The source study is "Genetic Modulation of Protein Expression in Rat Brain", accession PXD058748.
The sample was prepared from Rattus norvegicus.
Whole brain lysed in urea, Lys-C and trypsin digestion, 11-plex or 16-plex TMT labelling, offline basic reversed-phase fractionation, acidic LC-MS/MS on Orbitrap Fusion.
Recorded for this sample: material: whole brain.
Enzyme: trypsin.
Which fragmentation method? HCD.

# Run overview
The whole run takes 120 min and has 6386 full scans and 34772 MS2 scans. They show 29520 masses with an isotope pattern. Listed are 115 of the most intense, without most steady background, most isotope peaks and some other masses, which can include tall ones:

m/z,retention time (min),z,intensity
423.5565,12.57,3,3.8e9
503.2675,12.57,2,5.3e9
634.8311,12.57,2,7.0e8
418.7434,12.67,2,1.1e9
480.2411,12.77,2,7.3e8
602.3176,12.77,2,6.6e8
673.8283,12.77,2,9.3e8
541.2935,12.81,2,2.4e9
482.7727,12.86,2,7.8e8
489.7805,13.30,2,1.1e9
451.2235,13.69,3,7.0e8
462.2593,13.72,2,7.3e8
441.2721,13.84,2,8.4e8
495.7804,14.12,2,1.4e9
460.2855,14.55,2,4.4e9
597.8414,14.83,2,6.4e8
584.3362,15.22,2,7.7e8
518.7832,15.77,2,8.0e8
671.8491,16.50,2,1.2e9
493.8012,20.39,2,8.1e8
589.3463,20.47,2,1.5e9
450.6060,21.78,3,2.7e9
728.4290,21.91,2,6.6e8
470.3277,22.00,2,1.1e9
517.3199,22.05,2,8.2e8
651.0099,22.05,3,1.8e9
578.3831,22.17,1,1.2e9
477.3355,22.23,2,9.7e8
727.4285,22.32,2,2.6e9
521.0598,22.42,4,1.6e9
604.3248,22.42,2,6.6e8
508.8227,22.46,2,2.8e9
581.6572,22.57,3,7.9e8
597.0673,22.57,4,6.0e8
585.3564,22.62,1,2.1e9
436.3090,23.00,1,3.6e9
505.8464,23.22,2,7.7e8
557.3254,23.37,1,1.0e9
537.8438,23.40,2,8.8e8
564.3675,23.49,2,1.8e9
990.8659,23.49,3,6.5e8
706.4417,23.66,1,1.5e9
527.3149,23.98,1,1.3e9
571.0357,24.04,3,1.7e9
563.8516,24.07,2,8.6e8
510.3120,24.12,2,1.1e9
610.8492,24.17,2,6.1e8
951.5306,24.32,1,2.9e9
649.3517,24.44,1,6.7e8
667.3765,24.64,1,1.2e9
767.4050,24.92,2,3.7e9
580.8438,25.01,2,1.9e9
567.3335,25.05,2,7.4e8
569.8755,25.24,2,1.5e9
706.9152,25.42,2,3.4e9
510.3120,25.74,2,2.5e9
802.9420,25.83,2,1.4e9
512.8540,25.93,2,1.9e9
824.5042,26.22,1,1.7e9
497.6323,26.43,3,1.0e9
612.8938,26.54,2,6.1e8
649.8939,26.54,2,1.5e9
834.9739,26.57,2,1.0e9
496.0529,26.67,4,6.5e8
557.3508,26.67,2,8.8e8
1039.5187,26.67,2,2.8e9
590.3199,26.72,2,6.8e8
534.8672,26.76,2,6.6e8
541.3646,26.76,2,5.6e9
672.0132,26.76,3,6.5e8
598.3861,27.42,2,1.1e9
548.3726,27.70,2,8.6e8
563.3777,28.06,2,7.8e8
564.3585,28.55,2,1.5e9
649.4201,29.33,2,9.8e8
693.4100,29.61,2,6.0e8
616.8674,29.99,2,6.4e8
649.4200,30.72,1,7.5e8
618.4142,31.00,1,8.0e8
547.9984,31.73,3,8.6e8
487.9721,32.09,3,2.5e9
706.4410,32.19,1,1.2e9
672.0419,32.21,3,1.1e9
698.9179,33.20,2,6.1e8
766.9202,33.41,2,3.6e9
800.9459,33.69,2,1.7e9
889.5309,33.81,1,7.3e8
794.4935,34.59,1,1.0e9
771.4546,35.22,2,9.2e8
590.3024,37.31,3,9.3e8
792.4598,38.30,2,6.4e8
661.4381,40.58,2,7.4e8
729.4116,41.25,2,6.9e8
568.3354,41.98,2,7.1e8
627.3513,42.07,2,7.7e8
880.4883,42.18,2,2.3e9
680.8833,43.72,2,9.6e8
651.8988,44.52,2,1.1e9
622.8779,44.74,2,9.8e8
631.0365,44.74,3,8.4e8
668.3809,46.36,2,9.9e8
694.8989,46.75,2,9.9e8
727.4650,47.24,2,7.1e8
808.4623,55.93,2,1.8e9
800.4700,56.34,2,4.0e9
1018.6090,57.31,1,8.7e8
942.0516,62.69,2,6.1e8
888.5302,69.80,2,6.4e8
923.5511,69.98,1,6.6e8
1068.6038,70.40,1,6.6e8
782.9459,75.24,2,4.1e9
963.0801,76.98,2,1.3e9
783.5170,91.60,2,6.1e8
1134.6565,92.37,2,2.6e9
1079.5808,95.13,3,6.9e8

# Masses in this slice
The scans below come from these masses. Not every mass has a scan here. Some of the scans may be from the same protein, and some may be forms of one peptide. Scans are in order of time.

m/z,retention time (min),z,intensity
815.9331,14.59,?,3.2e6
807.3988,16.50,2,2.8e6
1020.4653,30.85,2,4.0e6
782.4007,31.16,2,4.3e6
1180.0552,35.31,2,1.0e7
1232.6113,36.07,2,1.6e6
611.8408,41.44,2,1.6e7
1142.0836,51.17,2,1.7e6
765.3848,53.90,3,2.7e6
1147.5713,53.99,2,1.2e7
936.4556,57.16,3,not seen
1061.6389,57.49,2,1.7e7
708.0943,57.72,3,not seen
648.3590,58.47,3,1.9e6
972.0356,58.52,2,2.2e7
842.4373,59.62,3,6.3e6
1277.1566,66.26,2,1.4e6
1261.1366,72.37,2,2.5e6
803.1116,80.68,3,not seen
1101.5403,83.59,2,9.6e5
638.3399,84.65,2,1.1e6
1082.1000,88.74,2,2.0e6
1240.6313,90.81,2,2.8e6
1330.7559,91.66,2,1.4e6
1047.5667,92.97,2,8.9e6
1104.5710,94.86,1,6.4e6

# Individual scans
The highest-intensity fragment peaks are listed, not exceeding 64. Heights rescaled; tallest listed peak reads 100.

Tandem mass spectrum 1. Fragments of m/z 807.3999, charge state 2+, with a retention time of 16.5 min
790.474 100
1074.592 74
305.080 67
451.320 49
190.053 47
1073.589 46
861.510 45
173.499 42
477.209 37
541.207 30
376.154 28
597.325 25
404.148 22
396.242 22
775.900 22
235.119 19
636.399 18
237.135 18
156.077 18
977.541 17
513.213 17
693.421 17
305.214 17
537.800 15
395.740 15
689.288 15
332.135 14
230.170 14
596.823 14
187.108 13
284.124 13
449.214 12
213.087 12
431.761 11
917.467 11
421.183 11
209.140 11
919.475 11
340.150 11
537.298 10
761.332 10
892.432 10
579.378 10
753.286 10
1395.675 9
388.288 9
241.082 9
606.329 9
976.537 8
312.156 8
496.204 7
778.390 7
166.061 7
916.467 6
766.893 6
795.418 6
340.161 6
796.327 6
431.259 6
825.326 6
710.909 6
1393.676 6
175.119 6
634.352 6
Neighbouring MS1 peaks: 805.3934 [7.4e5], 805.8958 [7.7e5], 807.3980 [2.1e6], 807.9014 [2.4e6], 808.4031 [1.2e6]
Sequence: [+42.0106]-M[+15.9949]DVHPDAPGGQK[+304.2071] - 99%
Identified fragments: {"451.320": "y1 +K[+304.2071]", "579.378": "y2 +Q", "636.399": "y3 +G", "693.421": "y4 +G", "790.474": "y5 +P", "861.510": "y6 +A", "431.259": "y6++", "976.537": "y7 +D", "1073.589": "y8 +P", "537.298": "y8++", "190.053": "b1 +[+42.0106]-M[+15.9949]", "305.080": "b2 +D", "404.148": "b3 +V", "541.207": "b4 +H", "753.286": "b6 +PD", "596.823": "y9-H2O++", "241.082": "b2-CH4SO", "340.150": "b3-CH4SO", "477.209": "b4-CH4SO", "689.288": "b6-CH4SO", "376.154": "a3", "513.213": "a4", "209.140": "int VH-CO", "213.087": "int PD", "235.119": "int HP", "237.135": "int VH", "284.124": "int PDA", "340.161": "int PGGQ", "421.183": "int HPDA", "449.214": "int DVHP", "305.214": "intact tag"}

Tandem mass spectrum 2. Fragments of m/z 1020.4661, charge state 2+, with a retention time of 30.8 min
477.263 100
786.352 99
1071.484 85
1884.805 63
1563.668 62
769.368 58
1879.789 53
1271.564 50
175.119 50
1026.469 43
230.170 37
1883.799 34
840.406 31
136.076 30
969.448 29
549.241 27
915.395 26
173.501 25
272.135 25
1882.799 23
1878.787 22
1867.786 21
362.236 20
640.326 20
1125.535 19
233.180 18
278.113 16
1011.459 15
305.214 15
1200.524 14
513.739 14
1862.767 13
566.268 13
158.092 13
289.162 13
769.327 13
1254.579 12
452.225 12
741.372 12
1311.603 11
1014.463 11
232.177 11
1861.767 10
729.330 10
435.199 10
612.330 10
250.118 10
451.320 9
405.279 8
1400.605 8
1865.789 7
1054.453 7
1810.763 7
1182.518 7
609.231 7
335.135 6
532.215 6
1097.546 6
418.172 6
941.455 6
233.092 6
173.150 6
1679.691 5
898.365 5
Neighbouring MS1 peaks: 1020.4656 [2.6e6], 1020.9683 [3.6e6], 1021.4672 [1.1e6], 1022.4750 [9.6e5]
Sequence: [+304.2071]-GDYEAEGVEGYNYNR - 99%
Identified fragments: {"175.119": "y1 +R", "289.162": "y2 +N", "452.225": "y3 +Y", "566.268": "y4 +N", "729.330": "y5 +Y", "786.352": "y6 +G", "915.395": "y7 +E", "1014.463": "y8 +V", "1071.484": "y9 +G", "1200.524": "y10 +E", "1271.564": "y11 +A", "1400.605": "y12 +E", "1563.668": "y13 +Y", "362.236": "b1 +[+304.2071]-G", "477.263": "b2 +D", "640.326": "b3 +Y", "769.368": "b4 +E", "840.406": "b5 +A", "969.448": "b6 +E", "1026.469": "b7 +G", "1125.535": "b8 +V", "1254.579": "b9 +E", "1311.603": "b10 +G", "158.092": "y1-NH3", "272.135": "y2-NH3", "435.199": "y3-NH3", "549.241": "y4-NH3", "769.327": "y6-NH3", "898.365": "y7-NH3", "1054.453": "y9-NH3", "1182.518": "y10-H2O", "612.330": "a3", "741.372": "a4", "941.455": "a6", "1097.546": "a8", "1011.459": "prec-H2O++", "250.118": "int YN-CO", "278.113": "int YN", "335.135": "int GYN", "136.076": "imm(Y)", "305.214": "intact tag"}

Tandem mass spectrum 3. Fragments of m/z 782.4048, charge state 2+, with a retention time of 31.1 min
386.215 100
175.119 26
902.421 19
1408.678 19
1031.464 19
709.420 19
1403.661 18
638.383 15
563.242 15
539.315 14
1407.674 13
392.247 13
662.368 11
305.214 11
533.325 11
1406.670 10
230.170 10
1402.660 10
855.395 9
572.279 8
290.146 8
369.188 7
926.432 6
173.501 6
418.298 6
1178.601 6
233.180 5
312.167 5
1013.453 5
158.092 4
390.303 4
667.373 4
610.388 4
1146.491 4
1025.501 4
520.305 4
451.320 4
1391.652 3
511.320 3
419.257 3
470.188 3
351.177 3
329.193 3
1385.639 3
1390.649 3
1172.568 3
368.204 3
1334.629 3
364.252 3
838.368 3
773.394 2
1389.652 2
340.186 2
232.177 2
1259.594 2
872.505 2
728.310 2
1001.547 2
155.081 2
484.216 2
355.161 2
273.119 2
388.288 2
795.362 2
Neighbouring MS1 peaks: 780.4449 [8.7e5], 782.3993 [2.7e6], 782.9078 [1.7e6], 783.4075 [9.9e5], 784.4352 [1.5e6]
Sequence: [+304.2071]-SFVAPGEADGPGR - 99%
Identified fragments: {"175.119": "y1 +R", "329.193": "y3 +PG", "386.215": "y4 +G", "572.279": "y6 +AD", "855.395": "y9 +PGE", "926.432": "y10 +A", "1025.501": "y11 +V", "1172.568": "y12 +F", "392.247": "b1 +[+304.2071]-S", "539.315": "b2 +F", "638.383": "b3 +V", "709.420": "b4 +A", "1178.601": "b9", "158.092": "y1-NH3", "312.167": "y3-NH3", "368.204": "y4-H2O", "369.188": "y4-NH3", "484.216": "y5-NH3", "838.368": "y9-NH3", "364.252": "a1", "511.320": "a2", "610.388": "a3", "155.081": "int PG", "355.161": "int APGE", "470.188": "int PGEAD", "305.214": "intact tag"}

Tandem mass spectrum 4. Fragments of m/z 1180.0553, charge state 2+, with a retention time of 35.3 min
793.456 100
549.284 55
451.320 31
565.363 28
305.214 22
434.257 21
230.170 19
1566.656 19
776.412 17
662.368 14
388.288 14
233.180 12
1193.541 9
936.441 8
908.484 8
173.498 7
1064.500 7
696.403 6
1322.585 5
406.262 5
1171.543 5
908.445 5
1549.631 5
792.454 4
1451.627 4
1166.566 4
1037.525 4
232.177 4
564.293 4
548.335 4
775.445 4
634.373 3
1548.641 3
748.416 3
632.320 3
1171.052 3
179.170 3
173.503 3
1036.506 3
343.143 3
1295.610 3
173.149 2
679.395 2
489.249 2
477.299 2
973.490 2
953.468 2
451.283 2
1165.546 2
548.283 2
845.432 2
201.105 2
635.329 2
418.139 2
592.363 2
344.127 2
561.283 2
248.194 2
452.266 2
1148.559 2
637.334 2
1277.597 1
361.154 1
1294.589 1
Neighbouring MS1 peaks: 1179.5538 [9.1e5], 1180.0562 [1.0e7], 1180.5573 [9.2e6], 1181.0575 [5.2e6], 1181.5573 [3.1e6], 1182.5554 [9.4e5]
Sequence: [+304.2071]-EDLNC[+57.0215]QEEEDPMNK[+304.2071] - 99%
Identified fragments: {"451.320": "y1 +K[+304.2071]", "565.363": "y2 +N", "696.403": "y3 +M", "793.456": "y4 +P", "908.484": "y5 +D", "1037.525": "y6 +E", "1166.566": "y7 +E", "1295.610": "y8 +E", "434.257": "b1 +[+304.2071]-E", "549.284": "b2 +D", "662.368": "b3 +L", "776.412": "b4 +N", "936.441": "b5 +C[+57.0215]", "1064.500": "b6 +Q", "1193.541": "b7 +E", "1322.585": "b8 +E", "1451.627": "b9 +E", "1566.656": "b10 +D", "548.335": "y2-NH3", "775.445": "y4-H2O", "1148.559": "y7-H2O", "1277.597": "y8-H2O", "1548.641": "b10-H2O", "1549.631": "b10-NH3", "406.262": "a1", "634.373": "a3", "748.416": "a4", "908.445": "a5", "1036.506": "a6", "1165.546": "a7", "1294.589": "a8", "1171.052": "prec-H2O++", "1171.543": "prec-NH3++", "343.143": "int PMN", "344.127": "int DPM", "418.139": "int C[+57.0215]QE", "305.214": "intact tag"}

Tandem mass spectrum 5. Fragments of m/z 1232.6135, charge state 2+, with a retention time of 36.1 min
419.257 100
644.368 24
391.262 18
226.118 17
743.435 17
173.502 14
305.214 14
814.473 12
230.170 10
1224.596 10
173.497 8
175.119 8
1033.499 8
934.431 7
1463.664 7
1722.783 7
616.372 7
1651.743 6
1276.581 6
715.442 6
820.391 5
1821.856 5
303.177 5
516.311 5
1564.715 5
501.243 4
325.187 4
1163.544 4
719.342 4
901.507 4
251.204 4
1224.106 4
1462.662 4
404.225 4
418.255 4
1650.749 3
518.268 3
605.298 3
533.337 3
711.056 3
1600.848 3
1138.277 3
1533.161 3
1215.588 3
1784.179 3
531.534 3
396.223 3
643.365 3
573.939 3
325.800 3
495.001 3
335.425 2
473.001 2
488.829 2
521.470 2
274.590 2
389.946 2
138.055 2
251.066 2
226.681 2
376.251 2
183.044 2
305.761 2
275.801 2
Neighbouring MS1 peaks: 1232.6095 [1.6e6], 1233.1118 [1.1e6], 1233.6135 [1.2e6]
Sequence: [+304.2071]-NPQVASTWNEVNTNSNTQR - 99%
Identified fragments: {"175.119": "y1 +R", "303.177": "y2 +Q", "404.225": "y3 +T", "518.268": "y4 +N", "605.298": "y5 +S", "719.342": "y6 +N", "820.391": "y7 +T", "934.431": "y8 +N", "1033.499": "y9 +V", "1276.581": "y11 +NE", "1462.662": "y12 +W", "1650.749": "y14 +ST", "419.257": "b1 +[+304.2071]-N", "516.311": "b2 +P", "644.368": "b3 +Q", "743.435": "b4 +V", "814.473": "b5 +A", "901.507": "b6 +S", "501.243": "y4-NH3", "391.262": "a1", "616.372": "a3", "715.442": "a4", "1224.106": "prec-NH3++", "226.118": "int PQ", "325.187": "int PQV", "396.223": "int PQVA", "305.214": "intact tag", "1651.743": "y14 isotope"}

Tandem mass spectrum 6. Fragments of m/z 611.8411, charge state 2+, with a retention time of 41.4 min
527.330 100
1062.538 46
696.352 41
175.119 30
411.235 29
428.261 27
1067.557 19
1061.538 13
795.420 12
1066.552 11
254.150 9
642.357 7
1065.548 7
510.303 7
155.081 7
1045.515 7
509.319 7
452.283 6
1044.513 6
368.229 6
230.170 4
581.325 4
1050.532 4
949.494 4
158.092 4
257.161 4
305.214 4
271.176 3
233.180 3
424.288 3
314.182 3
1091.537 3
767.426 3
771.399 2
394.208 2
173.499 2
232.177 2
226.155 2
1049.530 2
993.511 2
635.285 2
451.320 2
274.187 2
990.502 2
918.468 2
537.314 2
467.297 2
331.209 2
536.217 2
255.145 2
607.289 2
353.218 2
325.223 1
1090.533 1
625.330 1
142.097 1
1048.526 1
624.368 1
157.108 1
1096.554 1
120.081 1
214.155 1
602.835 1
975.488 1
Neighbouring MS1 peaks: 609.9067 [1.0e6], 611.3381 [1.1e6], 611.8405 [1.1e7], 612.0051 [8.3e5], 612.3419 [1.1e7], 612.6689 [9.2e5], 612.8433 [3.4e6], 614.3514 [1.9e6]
Sequence: [+304.2071]-FEDVPGVR - 99%
Identified fragments: {"175.119": "y1 +R", "274.187": "y2 +V", "331.209": "y3 +G", "428.261": "y4 +P", "527.330": "y5 +V", "642.357": "y6 +D", "771.399": "y7 +E", "452.283": "b1 +[+304.2071]-F", "581.325": "b2 +E", "696.352": "b3 +D", "795.420": "b4 +V", "949.494": "b6 +PG", "157.108": "y1-H2O", "158.092": "y1-NH3", "257.161": "y2-NH3", "314.182": "y3-NH3", "411.235": "y4-NH3", "510.303": "y5-NH3", "625.330": "y6-NH3", "424.288": "a1", "767.426": "a4", "602.835": "prec-H2O++", "155.081": "int PG", "254.150": "int VPG", "353.218": "int VPGV", "120.081": "imm(F)", "305.214": "intact tag"}

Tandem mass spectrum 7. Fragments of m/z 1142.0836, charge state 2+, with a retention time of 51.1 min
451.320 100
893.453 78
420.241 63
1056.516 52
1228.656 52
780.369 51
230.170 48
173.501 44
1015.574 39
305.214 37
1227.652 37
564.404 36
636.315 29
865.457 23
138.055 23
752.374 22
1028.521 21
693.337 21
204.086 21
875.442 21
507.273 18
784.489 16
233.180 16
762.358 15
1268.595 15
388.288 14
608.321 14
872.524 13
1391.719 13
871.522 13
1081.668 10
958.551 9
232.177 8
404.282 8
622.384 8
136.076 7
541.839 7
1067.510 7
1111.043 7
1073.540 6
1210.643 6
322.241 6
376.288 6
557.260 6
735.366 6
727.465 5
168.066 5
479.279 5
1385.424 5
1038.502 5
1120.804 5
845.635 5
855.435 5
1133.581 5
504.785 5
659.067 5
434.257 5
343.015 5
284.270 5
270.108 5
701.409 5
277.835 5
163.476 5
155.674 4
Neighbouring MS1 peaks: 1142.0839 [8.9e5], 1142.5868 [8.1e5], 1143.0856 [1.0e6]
Sequence: [+304.2071]-DSEGSLYPDGSSGYLK[+304.2071] - 99%
Identified fragments: {"451.320": "y1 +K[+304.2071]", "564.404": "y2 +L", "727.465": "y3 +Y", "784.489": "y4 +G", "871.522": "y5 +S", "958.551": "y6 +S", "1015.574": "y7 +G", "1227.652": "y9 +PD", "420.241": "b1 +[+304.2071]-D", "507.273": "b2 +S", "636.315": "b3 +E", "693.337": "b4 +G", "780.369": "b5 +S", "893.453": "b6 +L", "1056.516": "b7 +Y", "1268.595": "b9 +PD", "762.358": "b5-H2O", "875.442": "b6-H2O", "1038.502": "b7-H2O", "479.279": "a2", "608.321": "a3", "752.374": "a5", "865.457": "a6", "1028.521": "a7", "1133.581": "prec-NH3++", "270.108": "int PDG", "136.076": "imm(Y)", "305.214": "intact tag", "872.524": "y5 isotope", "1228.656": "y9 isotope"}

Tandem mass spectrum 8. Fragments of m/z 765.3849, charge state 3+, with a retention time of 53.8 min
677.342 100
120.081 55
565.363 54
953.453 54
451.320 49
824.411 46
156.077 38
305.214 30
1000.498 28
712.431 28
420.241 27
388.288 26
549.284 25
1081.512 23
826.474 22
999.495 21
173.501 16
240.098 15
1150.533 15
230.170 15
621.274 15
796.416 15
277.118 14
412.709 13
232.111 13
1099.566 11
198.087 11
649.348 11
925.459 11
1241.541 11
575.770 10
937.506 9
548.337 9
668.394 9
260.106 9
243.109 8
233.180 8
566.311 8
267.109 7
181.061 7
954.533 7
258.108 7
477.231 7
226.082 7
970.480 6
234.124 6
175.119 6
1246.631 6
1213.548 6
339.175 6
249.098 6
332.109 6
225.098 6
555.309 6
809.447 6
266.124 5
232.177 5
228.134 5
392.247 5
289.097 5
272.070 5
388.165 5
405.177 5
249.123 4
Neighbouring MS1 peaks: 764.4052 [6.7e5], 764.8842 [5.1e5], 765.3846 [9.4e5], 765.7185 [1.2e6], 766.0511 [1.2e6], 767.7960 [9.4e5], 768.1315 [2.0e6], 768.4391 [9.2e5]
Sequence: [+304.2071]-DEQFEQC[+57.0215]VQNFNK[+304.2071] - 99%
Identified fragments: {"451.320": "y1 +K[+304.2071]", "565.363": "y2 +N", "712.431": "y3 +F", "826.474": "y4 +N", "954.533": "y5 +Q", "420.241": "b1 +[+304.2071]-D", "549.284": "b2 +E", "677.342": "b3 +Q", "824.411": "b4 +F", "953.453": "b5 +E", "1081.512": "b6 +Q", "1241.541": "b7 +C[+57.0215]", "548.337": "y2-NH3", "809.447": "y4-NH3", "937.506": "y5-NH3", "392.247": "a1", "649.348": "a3", "796.416": "a4", "925.459": "a5", "1213.548": "a7", "228.134": "int VQ", "232.111": "int C[+57.0215]V-CO", "240.098": "int EQ-H2O", "243.109": "int QN", "249.123": "int FE-CO", "258.108": "int EQ", "260.106": "int C[+57.0215]V", "277.118": "int FE", "289.097": "int QC[+57.0215]", "388.165": "int QC[+57.0215]V", "405.177": "int EQF", "120.081": "imm(F)", "305.214": "intact tag"}

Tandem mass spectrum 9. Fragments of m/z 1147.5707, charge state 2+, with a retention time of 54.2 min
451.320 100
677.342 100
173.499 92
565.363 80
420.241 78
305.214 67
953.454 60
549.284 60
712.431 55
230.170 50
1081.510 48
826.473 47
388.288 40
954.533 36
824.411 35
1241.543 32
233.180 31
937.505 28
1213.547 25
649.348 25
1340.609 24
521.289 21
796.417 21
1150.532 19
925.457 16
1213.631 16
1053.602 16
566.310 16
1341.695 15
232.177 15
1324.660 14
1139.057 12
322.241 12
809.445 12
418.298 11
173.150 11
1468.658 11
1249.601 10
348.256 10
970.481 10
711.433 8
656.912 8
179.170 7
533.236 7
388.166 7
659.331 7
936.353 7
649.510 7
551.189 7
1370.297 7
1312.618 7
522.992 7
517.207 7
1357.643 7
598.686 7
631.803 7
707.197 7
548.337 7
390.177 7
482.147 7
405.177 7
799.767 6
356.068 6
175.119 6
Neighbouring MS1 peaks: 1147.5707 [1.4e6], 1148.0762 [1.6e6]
Same neutral mass as scan 8, at another charge and at about the same time. Recurring here: scan 8's b5, b6, b7, y1, y2, y3, y4 and y5.
Sequence: [+304.2071]-DEQFEQC[+57.0215]VQNFNK[+304.2071] - 99%
Identified fragments: {"451.320": "y1 +K[+304.2071]", "565.363": "y2 +N", "712.431": "y3 +F", "826.473": "y4 +N", "954.533": "y5 +Q", "1053.602": "y6 +V", "1213.631": "y7 +C[+57.0215]", "1341.695": "y8 +Q", "420.241": "b1 +[+304.2071]-D", "549.284": "b2 +E", "677.342": "b3 +Q", "824.411": "b4 +F", "953.454": "b5 +E", "1081.510": "b6 +Q", "1241.543": "b7 +C[+57.0215]", "1340.609": "b8 +V", "1468.658": "b9 +Q", "548.337": "y2-NH3", "809.445": "y4-NH3", "937.505": "y5-NH3", "1324.660": "y8-NH3", "659.331": "b3-H2O", "521.289": "a2", "649.348": "a3", "796.417": "a4", "925.457": "a5", "1213.547": "a7", "1312.618": "a8", "1139.057": "prec-NH3++", "388.166": "int QC[+57.0215]V", "390.177": "int QNF", "405.177": "int EQF", "517.207": "int EQC[+57.0215]V", "533.236": "int QFEQ", "305.214": "intact tag"}

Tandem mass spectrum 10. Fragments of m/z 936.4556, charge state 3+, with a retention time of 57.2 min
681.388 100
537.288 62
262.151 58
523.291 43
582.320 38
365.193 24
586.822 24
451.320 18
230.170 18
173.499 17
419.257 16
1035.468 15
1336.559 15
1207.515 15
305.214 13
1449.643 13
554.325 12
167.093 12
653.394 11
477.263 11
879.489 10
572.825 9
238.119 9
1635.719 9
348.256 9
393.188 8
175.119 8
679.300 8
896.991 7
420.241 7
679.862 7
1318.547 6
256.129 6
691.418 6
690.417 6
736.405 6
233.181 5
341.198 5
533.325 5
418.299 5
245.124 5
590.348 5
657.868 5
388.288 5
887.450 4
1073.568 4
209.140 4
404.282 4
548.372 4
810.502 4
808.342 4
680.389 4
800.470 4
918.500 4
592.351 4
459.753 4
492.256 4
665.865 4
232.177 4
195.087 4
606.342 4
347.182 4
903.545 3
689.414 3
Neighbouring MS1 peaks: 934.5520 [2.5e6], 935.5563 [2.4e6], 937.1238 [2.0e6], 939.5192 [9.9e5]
Sequence: [+304.2071]-NYVPTGHVWLEGDNLENSTDSR - 99%
Identified fragments: {"175.119": "y1 +R", "262.151": "y2 +S", "679.300": "y6", "808.342": "y7 +E", "1035.468": "y9 +NL", "1207.515": "y11 +GD", "1336.559": "y12 +E", "1449.643": "y13 +L", "1635.719": "y14 +W", "419.257": "b1 +[+304.2071]-N", "582.320": "b2 +Y", "681.388": "b3 +V", "879.489": "b5 +PT", "1073.568": "b7 +GH", "537.288": "b7++", "586.822": "b8++ +V", "679.862": "b9++ +W", "736.405": "b10++ +L", "245.124": "y2-NH3", "1318.547": "y12-H2O", "918.500": "b6-H2O", "554.325": "a2", "653.394": "a3", "167.093": "int GH-CO", "195.087": "int GH", "238.119": "int PTG-H2O", "256.129": "int PTG", "393.188": "int PTGH", "492.256": "int PTGHV", "305.214": "intact tag"}

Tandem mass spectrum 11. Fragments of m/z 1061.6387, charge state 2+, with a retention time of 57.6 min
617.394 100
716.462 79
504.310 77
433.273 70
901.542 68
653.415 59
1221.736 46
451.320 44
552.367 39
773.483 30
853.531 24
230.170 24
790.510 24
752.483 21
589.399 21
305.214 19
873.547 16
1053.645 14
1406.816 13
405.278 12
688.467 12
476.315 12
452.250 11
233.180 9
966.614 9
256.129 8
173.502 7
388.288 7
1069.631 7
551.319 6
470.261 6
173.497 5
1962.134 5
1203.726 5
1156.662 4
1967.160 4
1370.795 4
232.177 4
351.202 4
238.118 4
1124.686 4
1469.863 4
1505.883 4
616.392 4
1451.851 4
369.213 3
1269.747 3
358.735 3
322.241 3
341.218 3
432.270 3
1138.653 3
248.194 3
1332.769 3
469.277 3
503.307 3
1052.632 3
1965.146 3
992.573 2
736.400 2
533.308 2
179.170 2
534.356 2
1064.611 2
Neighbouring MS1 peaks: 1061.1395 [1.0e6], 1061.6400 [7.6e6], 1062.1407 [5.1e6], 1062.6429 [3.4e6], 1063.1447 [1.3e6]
Sequence: [+304.2071]-QALVGQPASLTVTTK[+304.2071] - 99%
Identified fragments: {"451.320": "y1 +K[+304.2071]", "552.367": "y2 +T", "653.415": "y3 +T", "752.483": "y4 +V", "853.531": "y5 +T", "966.614": "y6 +L", "1053.645": "y7 +S", "1124.686": "y8 +A", "1221.736": "y9 +P", "1406.816": "y11 +GQ", "1505.883": "y12 +V", "433.273": "b1 +[+304.2071]-Q", "504.310": "b2 +A", "617.394": "b3 +L", "716.462": "b4 +V", "773.483": "b5 +G", "901.542": "b6 +Q", "1069.631": "b8 +PA", "1156.662": "b9 +S", "1269.747": "b10 +L", "1370.795": "b11 +T", "1469.863": "b12 +V", "534.356": "y2-H2O", "1203.726": "y9-H2O", "1332.769": "y10-NH3", "1138.653": "b9-H2O", "1451.851": "b12-H2O", "405.278": "a1", "476.315": "a2", "589.399": "a3", "688.467": "a4", "873.547": "a6", "1052.632": "prec-H2O++", "238.118": "int PAS-H2O", "256.129": "int PAS", "341.218": "int ALVG", "369.213": "int PASL", "470.261": "int PASLT", "305.214": "intact tag"}

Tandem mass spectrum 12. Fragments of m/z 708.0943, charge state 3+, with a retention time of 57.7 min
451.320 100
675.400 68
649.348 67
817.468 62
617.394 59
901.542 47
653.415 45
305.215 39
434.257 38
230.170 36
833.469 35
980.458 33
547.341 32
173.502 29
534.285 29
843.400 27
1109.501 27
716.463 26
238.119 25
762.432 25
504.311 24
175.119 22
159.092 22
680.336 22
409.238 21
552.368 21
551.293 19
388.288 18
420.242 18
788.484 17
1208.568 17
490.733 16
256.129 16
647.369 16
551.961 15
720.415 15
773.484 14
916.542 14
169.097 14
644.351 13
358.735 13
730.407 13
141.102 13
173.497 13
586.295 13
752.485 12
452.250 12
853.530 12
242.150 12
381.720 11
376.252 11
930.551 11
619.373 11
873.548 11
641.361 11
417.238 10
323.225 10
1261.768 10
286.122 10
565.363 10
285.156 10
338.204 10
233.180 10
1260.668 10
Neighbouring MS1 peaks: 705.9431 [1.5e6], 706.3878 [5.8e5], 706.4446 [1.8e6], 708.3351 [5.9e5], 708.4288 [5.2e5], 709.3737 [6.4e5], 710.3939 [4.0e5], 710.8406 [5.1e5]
Same neutral mass as scan 11, at another charge and at about the same time. Shared peaks include that scan's b4, b5, b6, y1, y2, y3, y4 and y5.
Sequence: [+304.2071]-QALVGQPASLTVTTK[+304.2071] - 98%
Identified fragments: {"451.320": "y1 +K[+304.2071]", "552.368": "y2 +T", "653.415": "y3 +T", "752.485": "y4 +V", "853.530": "y5 +T", "675.400": "y10++", "504.311": "b2 +[+304.2071]-QA", "617.394": "b3 +L", "716.463": "b4 +V", "773.484": "b5 +G", "901.542": "b6 +Q", "873.548": "a6", "238.119": "int PAS-H2O", "256.129": "int PAS", "285.156": "int VGQ", "305.215": "intact tag"}

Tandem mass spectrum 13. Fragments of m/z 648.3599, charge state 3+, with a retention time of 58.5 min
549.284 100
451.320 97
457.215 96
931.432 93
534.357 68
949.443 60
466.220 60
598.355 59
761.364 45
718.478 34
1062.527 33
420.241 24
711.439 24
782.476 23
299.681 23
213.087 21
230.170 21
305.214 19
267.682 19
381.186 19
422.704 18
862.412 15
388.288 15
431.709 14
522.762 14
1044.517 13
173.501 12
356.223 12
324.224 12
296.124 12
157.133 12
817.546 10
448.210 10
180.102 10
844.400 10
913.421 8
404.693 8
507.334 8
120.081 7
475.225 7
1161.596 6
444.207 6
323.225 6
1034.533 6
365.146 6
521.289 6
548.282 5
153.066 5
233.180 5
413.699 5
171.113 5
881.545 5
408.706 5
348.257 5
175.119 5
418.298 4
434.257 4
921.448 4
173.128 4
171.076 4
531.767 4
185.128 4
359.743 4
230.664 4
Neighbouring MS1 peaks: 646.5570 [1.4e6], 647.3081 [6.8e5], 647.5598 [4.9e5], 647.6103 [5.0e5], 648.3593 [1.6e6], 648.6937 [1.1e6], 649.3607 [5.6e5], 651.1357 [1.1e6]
Sequence: [+304.2071]-DEPDTSLVALM[+15.9949]K[+304.2071] - 99%
Identified fragments: {"451.320": "y1 +K[+304.2071]", "598.355": "y2 +M[+15.9949]", "299.681": "y2++", "711.439": "y3 +L", "356.223": "y3++", "782.476": "y4 +A", "881.545": "y5 +V", "420.241": "b1 +[+304.2071]-D", "549.284": "b2 +E", "761.364": "b4 +PD", "862.412": "b5 +T", "949.443": "b6 +S", "1062.527": "b7 +L", "1161.596": "b8 +V", "534.357": "y2-CH4SO", "267.682": "y2-CH4SO++", "324.224": "y3-CH4SO++", "718.478": "y4-CH4SO", "817.546": "y5-CH4SO", "844.400": "b5-H2O", "931.432": "b6-H2O", "1044.517": "b7-H2O", "521.289": "a2", "921.448": "a6", "1034.533": "a7", "157.133": "int AL-CO", "171.113": "int VA", "185.128": "int AL", "213.087": "int PD", "305.214": "intact tag"}

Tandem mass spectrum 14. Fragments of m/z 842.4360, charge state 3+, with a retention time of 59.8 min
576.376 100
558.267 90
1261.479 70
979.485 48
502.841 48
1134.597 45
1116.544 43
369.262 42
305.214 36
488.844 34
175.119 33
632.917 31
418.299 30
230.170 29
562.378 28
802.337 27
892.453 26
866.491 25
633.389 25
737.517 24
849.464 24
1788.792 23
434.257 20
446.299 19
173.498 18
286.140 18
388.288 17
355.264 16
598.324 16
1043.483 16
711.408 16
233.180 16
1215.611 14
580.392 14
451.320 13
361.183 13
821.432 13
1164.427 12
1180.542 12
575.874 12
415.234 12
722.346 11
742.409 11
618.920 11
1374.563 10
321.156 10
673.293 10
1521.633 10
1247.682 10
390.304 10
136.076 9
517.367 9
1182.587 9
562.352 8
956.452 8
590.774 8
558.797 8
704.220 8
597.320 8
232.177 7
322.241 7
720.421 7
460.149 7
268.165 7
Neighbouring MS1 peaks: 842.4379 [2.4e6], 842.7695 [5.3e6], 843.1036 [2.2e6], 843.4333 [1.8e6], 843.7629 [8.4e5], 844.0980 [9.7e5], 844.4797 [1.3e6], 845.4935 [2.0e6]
Sequence: [+304.2071]-K[+304.2071]PGIFIPSC[+57.0215]DEDGYYR - 99%
Identified fragments: {"175.119": "y1 +R", "558.267": "y4 +GYY", "673.293": "y5 +D", "802.337": "y6 +E", "1164.427": "y9 +SC[+57.0215]D", "1261.479": "y10 +P", "1374.563": "y11 +I", "1521.633": "y12 +F", "1788.792": "y15 +PGI", "737.517": "b1 +[+304.2071]-K[+304.2071]", "369.262": "b1++", "446.299": "b3++ +PG", "502.841": "b4++ +I", "576.376": "b5++ +F", "632.917": "b6++ +I", "321.156": "y2-NH3", "268.165": "int PGI", "415.234": "int PGIF", "460.149": "int PSC[+57.0215]D", "704.220": "int PSC[+57.0215]DED", "136.076": "imm(Y)", "305.214": "intact tag"}

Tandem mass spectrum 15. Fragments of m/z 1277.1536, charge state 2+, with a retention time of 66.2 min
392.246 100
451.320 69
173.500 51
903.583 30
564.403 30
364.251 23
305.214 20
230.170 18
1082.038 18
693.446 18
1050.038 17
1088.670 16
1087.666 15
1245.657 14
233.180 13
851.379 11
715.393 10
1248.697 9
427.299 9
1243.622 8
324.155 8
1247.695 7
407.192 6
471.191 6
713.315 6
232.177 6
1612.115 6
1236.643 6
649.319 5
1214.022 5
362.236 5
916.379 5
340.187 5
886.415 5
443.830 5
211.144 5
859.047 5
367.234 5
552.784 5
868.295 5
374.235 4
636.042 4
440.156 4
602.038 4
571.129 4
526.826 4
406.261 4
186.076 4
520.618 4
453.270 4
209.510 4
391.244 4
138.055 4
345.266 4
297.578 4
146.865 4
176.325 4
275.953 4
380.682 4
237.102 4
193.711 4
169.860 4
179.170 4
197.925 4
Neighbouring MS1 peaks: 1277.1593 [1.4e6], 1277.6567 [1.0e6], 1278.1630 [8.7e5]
Sequence: [+304.2071]-SPPEM[+15.9949]LESDC[+57.0215]PSPLELK[+304.2071] - 99%
Identified fragments: {"451.320": "y1 +K[+304.2071]", "564.403": "y2 +L", "693.446": "y3 +E", "903.583": "y5 +PL", "1087.666": "y7 +PS", "1247.695": "y8 +C[+57.0215]", "392.246": "b1 +[+304.2071]-S", "715.393": "b4 +PPE", "364.251": "a1", "211.144": "int PL", "324.155": "int PPE", "340.187": "int PLE", "453.270": "int PLEL", "471.191": "int PPEM[+15.9949]", "713.315": "int PPEM[+15.9949]LE", "305.214": "intact tag", "1088.670": "y7 isotope", "1248.697": "y8 isotope"}

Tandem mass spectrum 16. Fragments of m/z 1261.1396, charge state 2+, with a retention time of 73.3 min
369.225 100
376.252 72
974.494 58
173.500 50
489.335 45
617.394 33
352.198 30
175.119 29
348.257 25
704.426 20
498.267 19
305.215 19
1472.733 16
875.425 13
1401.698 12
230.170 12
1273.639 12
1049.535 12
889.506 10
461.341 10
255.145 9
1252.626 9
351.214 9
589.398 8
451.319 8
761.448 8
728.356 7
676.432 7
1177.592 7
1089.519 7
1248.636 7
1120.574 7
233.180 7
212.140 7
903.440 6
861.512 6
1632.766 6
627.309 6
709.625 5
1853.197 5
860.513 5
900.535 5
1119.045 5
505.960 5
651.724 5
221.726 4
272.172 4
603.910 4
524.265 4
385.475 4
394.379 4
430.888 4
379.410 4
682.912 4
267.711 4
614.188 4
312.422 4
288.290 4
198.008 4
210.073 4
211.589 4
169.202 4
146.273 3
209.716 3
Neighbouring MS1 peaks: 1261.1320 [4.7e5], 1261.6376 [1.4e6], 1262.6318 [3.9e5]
Sequence: [+304.2071]-ALQSGQC[+57.0215]AGAALDVFTEEPPR - 99%
Identified fragments: {"175.119": "y1 +R", "272.172": "y2 +P", "369.225": "y3 +P", "498.267": "y4 +E", "627.309": "y5 +E", "728.356": "y6 +T", "875.425": "y7 +F", "974.494": "y8 +V", "1089.519": "y9 +D", "1273.639": "y11 +AL", "1401.698": "y13 +GA", "1472.733": "y14 +A", "1632.766": "y15 +C[+57.0215]", "376.252": "b1 +[+304.2071]-A", "489.335": "b2 +L", "617.394": "b3 +Q", "704.426": "b4 +S", "761.448": "b5 +G", "889.506": "b6 +Q", "1049.535": "b7 +C[+57.0215]", "1120.574": "b8 +A", "1177.592": "b9 +G", "1248.636": "b10 +A", "255.145": "y2-NH3", "351.214": "y3-H2O", "352.198": "y3-NH3", "348.257": "a1", "461.341": "a2", "589.398": "a3", "676.432": "a4", "861.512": "a6", "1252.626": "prec-NH3++", "305.215": "intact tag"}

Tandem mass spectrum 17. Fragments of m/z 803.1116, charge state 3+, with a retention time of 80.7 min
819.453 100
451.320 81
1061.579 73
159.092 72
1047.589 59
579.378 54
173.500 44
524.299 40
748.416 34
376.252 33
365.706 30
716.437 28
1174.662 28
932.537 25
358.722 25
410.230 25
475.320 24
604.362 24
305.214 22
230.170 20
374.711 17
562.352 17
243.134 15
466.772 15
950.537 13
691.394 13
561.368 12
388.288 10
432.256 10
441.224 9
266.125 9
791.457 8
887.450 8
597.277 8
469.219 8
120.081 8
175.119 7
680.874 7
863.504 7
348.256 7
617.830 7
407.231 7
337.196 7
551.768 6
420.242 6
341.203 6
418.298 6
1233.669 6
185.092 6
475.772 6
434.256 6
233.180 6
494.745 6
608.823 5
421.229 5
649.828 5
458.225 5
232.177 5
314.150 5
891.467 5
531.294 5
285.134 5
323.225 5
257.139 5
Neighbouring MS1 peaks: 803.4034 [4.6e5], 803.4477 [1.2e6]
Sequence: [+304.2071]-AVESGALELWPSFHQK[+304.2071] - 99%
Identified fragments: {"451.320": "y1 +K[+304.2071]", "579.378": "y2 +Q", "716.437": "y3 +H", "358.722": "y3++", "863.504": "y4 +F", "432.256": "y4++", "950.537": "y5 +S", "475.772": "y5++", "1047.589": "y6 +P", "524.299": "y6++", "1233.669": "y7 +W", "376.252": "b1 +[+304.2071]-A", "475.320": "b2 +V", "604.362": "b3 +E", "691.394": "b4 +S", "748.416": "b5 +G", "819.453": "b6 +A", "932.537": "b7 +L", "1061.579": "b8 +E", "1174.662": "b9 +L", "561.368": "y2-H2O", "562.352": "y2-NH3", "466.772": "y5-H2O++", "608.823": "y7-NH3++", "348.256": "a1", "791.457": "a6", "185.092": "int PS", "243.134": "int LE", "257.139": "int FH-CO", "266.125": "int HQ", "285.134": "int FH", "469.219": "int PSFH", "597.277": "int PSFHQ", "120.081": "imm(F)", "159.092": "imm(W)", "305.214": "intact tag"}

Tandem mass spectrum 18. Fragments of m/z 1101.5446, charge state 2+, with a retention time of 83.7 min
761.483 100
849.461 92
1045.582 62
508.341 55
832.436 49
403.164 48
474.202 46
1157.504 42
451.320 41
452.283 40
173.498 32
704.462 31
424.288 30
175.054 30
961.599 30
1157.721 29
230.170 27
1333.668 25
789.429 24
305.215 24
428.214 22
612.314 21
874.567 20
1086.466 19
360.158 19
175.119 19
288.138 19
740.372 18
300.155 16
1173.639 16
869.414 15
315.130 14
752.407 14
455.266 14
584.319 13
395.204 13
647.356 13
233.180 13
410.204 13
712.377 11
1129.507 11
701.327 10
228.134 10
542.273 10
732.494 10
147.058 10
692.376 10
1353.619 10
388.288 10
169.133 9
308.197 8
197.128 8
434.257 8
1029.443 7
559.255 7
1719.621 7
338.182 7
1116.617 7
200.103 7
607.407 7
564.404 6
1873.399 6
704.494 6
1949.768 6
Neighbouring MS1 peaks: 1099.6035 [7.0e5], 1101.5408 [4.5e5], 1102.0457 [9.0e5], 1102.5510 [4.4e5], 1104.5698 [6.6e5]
Sequence: [+304.2071]-FC[+57.0215]QEC[+57.0215]GAPVPPIFGYR - 99%
Identified fragments: {"175.119": "y1 +R", "338.182": "y2 +Y", "395.204": "y3 +G", "542.273": "y4 +F", "752.407": "y6 +PI", "849.461": "y7 +P", "1045.582": "y9 +PV", "1116.617": "y10 +A", "1173.639": "y11 +G", "1333.668": "y12 +C[+57.0215]", "452.283": "b1 +[+304.2071]-F", "612.314": "b2 +C[+57.0215]", "740.372": "b3 +Q", "869.414": "b4 +E", "1029.443": "b5 +C[+57.0215]", "1086.466": "b6 +G", "1157.504": "b7 +A", "1353.619": "b9 +PV", "832.436": "y7-NH3", "424.288": "a1", "584.319": "a2", "712.377": "a3", "1129.507": "a7", "308.197": "int PPI", "455.266": "int PPIF", "305.215": "intact tag"}

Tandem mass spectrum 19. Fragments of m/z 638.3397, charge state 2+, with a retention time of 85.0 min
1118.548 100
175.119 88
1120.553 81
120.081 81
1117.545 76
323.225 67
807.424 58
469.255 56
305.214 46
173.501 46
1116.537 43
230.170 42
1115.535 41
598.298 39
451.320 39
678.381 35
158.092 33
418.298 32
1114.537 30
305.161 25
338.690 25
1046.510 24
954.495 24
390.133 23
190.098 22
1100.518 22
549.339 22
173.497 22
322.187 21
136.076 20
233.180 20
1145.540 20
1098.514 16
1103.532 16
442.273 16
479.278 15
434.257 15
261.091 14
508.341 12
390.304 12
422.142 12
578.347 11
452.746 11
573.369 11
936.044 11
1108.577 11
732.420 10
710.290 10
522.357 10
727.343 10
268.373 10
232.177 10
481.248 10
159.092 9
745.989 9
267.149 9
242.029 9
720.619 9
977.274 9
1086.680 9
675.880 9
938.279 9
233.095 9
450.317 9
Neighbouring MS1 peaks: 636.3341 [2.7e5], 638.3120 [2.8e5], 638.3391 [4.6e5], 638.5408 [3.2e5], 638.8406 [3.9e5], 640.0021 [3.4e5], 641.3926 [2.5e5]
Sequence: [+304.2071]-LMEEFFR - 85% or [+304.2071]-IMEEFFR - 15%
The sequence fits with Ile and with Leu.
Identified fragments (first sequence): {"175.119": "y1 +R", "322.187": "y2 +F", "469.255": "y3 +F", "598.298": "y4 +E", "727.343": "y5 +E", "418.298": "b1 +[+304.2071]-L", "549.339": "b2 +M", "678.381": "b3 +E", "807.424": "b4 +E", "954.495": "b5 +F", "158.092": "y1-NH3", "305.161": "y2-NH3", "390.304": "a1", "390.133": "int MEE", "120.081": "imm(F)", "305.214": "intact tag"}

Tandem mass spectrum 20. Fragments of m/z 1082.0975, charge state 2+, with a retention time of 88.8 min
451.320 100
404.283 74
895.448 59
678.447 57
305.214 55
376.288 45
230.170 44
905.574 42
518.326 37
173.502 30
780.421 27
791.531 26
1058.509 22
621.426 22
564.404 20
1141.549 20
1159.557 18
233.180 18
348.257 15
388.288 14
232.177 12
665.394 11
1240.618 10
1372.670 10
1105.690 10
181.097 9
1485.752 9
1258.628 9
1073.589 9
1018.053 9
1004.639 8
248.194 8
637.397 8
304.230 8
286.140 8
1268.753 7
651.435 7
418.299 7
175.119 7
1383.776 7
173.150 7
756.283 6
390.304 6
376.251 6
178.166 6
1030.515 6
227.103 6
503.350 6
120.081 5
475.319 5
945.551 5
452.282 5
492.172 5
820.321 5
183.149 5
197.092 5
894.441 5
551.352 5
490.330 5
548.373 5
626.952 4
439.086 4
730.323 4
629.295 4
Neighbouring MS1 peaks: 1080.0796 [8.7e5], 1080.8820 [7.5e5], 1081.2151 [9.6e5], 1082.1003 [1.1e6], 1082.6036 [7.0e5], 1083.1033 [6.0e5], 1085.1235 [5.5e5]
Sequence: [+304.2071]-VNFDDYTVNLGGLK[+304.2071] - 99%
Identified fragments: {"451.320": "y1 +K[+304.2071]", "564.404": "y2 +L", "621.426": "y3 +G", "678.447": "y4 +G", "791.531": "y5 +L", "905.574": "y6 +N", "1004.639": "y7 +V", "1105.690": "y8 +T", "1268.753": "y9 +Y", "1383.776": "y10 +D", "404.283": "b1 +[+304.2071]-V", "518.326": "b2 +N", "665.394": "b3 +F", "780.421": "b4 +D", "895.448": "b5 +D", "1058.509": "b6 +Y", "1159.557": "b7 +T", "1258.628": "b8 +V", "1372.670": "b9 +N", "1485.752": "b10 +L", "1141.549": "b7-H2O", "1240.618": "b8-H2O", "376.288": "a1", "490.330": "a2", "637.397": "a3", "1030.515": "a6", "1073.589": "prec-NH3++", "492.172": "int NFDD", "120.081": "imm(F)", "305.214": "intact tag"}

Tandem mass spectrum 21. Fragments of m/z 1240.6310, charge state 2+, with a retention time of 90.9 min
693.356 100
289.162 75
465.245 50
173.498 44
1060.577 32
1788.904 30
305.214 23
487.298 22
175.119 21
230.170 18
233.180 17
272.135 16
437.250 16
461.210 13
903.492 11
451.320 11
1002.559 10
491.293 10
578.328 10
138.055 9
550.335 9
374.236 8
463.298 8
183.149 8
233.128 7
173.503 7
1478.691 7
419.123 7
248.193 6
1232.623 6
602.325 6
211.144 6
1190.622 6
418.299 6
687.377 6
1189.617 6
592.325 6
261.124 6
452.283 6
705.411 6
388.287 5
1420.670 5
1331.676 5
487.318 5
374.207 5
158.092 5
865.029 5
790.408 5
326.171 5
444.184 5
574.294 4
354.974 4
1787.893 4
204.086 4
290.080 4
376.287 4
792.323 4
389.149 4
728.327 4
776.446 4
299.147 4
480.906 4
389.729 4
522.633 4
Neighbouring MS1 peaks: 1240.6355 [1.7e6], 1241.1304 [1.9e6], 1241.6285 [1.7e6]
Sequence: [+304.2071]-C[+57.0215]IDPIVC[+57.0215]EEPYLLIGDNR - 99%
Identified fragments: {"175.119": "y1 +R", "289.162": "y2 +N", "461.210": "y4 +GD", "574.294": "y5 +I", "687.377": "y6 +L", "1060.577": "y9 +PYL", "1189.617": "y10 +E", "1478.691": "y12 +C[+57.0215]E", "1787.893": "y15 +PIV", "465.245": "b1 +[+304.2071]-C[+57.0215]", "578.328": "b2 +I", "693.356": "b3 +D", "790.408": "b4 +P", "903.492": "b5 +I", "1002.559": "b6 +V", "1420.670": "b9 +C[+57.0215]EE", "158.092": "y1-NH3", "272.135": "y2-NH3", "444.184": "y4-NH3", "437.250": "a1", "550.335": "a2", "183.149": "int PI-CO", "211.144": "int PI", "233.128": "int PY-CO", "261.124": "int PY", "290.080": "int C[+57.0215]E", "326.171": "int IDP", "374.207": "int PYL", "389.149": "int VC[+57.0215]E", "419.123": "int C[+57.0215]EE", "728.327": "int PIVC[+57.0215]EE", "305.214": "intact tag", "1190.622": "y10 isotope"}

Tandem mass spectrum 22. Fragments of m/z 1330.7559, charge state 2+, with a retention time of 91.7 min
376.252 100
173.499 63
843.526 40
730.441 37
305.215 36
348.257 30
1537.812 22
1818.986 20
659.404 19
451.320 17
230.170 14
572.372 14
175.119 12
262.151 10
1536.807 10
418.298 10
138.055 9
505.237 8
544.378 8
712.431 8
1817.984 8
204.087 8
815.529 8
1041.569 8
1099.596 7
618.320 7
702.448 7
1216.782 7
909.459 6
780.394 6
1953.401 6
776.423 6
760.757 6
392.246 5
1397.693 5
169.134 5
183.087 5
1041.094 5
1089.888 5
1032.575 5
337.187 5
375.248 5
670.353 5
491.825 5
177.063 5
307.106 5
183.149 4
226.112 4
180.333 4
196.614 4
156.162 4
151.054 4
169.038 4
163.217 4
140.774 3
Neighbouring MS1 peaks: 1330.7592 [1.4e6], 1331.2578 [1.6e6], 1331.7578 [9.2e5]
Sequence: [+304.2071]-APVSALPLAPNNLGGGPIVLGGESR - 90%
Identified fragments: {"175.119": "y1 +R", "262.151": "y2 +S", "505.237": "y5 +GGE", "618.320": "y6 +L", "1041.569": "y11", "1536.807": "y16", "1817.984": "y19 +PLA", "376.252": "b1 +[+304.2071]-A", "572.372": "b3 +PV", "659.404": "b4 +S", "730.441": "b5 +A", "843.526": "b6 +L", "712.431": "b5-H2O", "348.257": "a1", "544.378": "a3", "702.448": "a5", "815.529": "a6", "305.215": "intact tag"}

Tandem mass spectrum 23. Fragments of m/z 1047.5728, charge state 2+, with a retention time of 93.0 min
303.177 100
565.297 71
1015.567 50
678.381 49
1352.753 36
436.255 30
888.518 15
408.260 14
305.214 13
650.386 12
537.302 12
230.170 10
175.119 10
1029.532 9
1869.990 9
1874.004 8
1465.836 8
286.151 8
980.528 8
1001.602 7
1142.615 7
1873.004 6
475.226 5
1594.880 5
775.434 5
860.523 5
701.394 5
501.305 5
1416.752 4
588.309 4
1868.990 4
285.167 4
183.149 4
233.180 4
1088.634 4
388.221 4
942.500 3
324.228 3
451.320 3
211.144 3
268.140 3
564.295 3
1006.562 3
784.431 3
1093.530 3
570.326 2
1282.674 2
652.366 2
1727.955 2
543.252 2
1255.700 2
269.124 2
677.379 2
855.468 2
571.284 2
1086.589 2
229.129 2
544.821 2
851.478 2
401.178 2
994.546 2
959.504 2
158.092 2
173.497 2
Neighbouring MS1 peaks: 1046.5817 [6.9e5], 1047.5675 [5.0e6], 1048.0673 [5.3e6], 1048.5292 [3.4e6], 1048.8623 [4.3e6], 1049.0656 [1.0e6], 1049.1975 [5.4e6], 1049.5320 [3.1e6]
Sequence: [+304.2071]-MELPIISSAM[+15.9949]LIGDQR - 90%
Identified fragments: {"175.119": "y1 +R", "303.177": "y2 +Q", "475.226": "y4 +GD", "588.309": "y5 +I", "701.394": "y6 +L", "1093.530": "y10", "1416.752": "y13 +PII", "436.255": "b1 +[+304.2071]-M", "565.297": "b2 +E", "678.381": "b3 +L", "775.434": "b4 +P", "888.518": "b5 +I", "1001.602": "b6 +I", "1088.634": "b7 +S", "158.092": "y1-NH3", "285.167": "y2-H2O", "286.151": "y2-NH3", "401.178": "y3-NH3", "571.284": "y5-NH3", "784.431": "y7-CH4SO", "855.468": "y8-CH4SO", "942.500": "y9-CH4SO", "1029.532": "y10-CH4SO", "1142.615": "y11-CH4SO", "1255.700": "y12-CH4SO", "1352.753": "y13-CH4SO", "1465.836": "y14-CH4SO", "1594.880": "y15-CH4SO", "1727.955": "b14-CH4SO", "408.260": "a1", "537.302": "a2", "650.386": "a3", "860.523": "a5", "1015.567": "prec-CH4SO++", "183.149": "int LP-CO", "211.144": "int LP", "324.228": "int LPI", "305.214": "intact tag"}

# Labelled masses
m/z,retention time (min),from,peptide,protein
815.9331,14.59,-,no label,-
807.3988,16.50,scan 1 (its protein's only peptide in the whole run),[+42.0106]-M[+15.9949]DVHPDAPGGQK[+304.2071],Pkib (rests on one peptide)
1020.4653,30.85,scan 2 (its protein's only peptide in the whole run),[+304.2071]-GDYEAEGVEGYNYNR,Ace2 (rests on one peptide)
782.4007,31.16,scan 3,[+304.2071]-SFVAPGEADGPGR,Cep170b
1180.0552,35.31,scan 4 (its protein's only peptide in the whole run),[+304.2071]-EDLNC[+57.0215]QEEEDPMNK[+304.2071],Eif3g (rests on one peptide)
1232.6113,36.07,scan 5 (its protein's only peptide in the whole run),[+304.2071]-NPQVASTWNEVNTNSNTQR,Pcm1 (rests on one peptide)
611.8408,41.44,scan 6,[+304.2071]-FEDVPGVR,Slc4a2
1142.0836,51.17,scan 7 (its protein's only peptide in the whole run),[+304.2071]-DSEGSLYPDGSSGYLK[+304.2071],Heph (rests on one peptide)
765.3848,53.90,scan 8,[+304.2071]-DEQFEQC[+57.0215]VQNFNK[+304.2071],Bin1
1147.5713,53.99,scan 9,[+304.2071]-DEQFEQC[+57.0215]VQNFNK[+304.2071],Bin1
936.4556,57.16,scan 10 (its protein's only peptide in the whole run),[+304.2071]-NYVPTGHVWLEGDNLENSTDSR,Mitochondrial inner membrane protease subunit (A6HNX7) (rests on one peptide)
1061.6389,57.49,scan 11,[+304.2071]-QALVGQPASLTVTTK[+304.2071],Trim3
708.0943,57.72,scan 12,[+304.2071]-QALVGQPASLTVTTK[+304.2071],Trim3
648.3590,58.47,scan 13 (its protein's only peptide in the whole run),[+304.2071]-DEPDTSLVALM[+15.9949]K[+304.2071],Ahsa1 (rests on one peptide)
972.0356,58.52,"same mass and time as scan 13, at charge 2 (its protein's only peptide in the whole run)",[+304.2071]-DEPDTSLVALM[+15.9949]K[+304.2071],Ahsa1 (rests on one peptide)
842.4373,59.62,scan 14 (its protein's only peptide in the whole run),[+304.2071]-K[+304.2071]PGIFIPSC[+57.0215]DEDGYYR,Spock2 (rests on one peptide)
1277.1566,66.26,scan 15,[+304.2071]-SPPEM[+15.9949]LESDC[+57.0215]PSPLELK[+304.2071],Pde1b
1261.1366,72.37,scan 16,[+304.2071]-ALQSGQC[+57.0215]AGAALDVFTEEPPR,Phgdh
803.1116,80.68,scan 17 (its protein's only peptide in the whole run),[+304.2071]-AVESGALELWPSFHQK[+304.2071],Vars2 (rests on one peptide)
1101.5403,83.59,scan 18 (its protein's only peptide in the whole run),[+304.2071]-FC[+57.0215]QEC[+57.0215]GAPVPPIFGYR,Dzank1 (rests on one peptide)
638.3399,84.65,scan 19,[+304.2071]-LMEEFFR,Pde1b (or a close relative)
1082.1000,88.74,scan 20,[+304.2071]-VNFDDYTVNLGGLK[+304.2071],Gfpt1
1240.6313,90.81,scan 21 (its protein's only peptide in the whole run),[+304.2071]-C[+57.0215]IDPIVC[+57.0215]EEPYLLIGDNR,Fbln5 (rests on one peptide)
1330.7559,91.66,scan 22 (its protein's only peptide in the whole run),[+304.2071]-APVSALPLAPNNLGGGPIVLGGESR,Stx5 (rests on one peptide)
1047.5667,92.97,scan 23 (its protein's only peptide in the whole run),[+304.2071]-MELPIISSAM[+15.9949]LIGDQR,Acsbg1 (rests on one peptide)
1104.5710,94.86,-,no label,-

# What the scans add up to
- Scans 15 and 19: 2 peptides of Dual specificity calcium/calmodulin-dependent 3',5'-cyclic nucleotide phosphodiesterase 1B (Pde1b, Q01066). These scans cover residues 7-23 and 387-393 of its 535 residues. 1 of the peptides could also come from a close relative.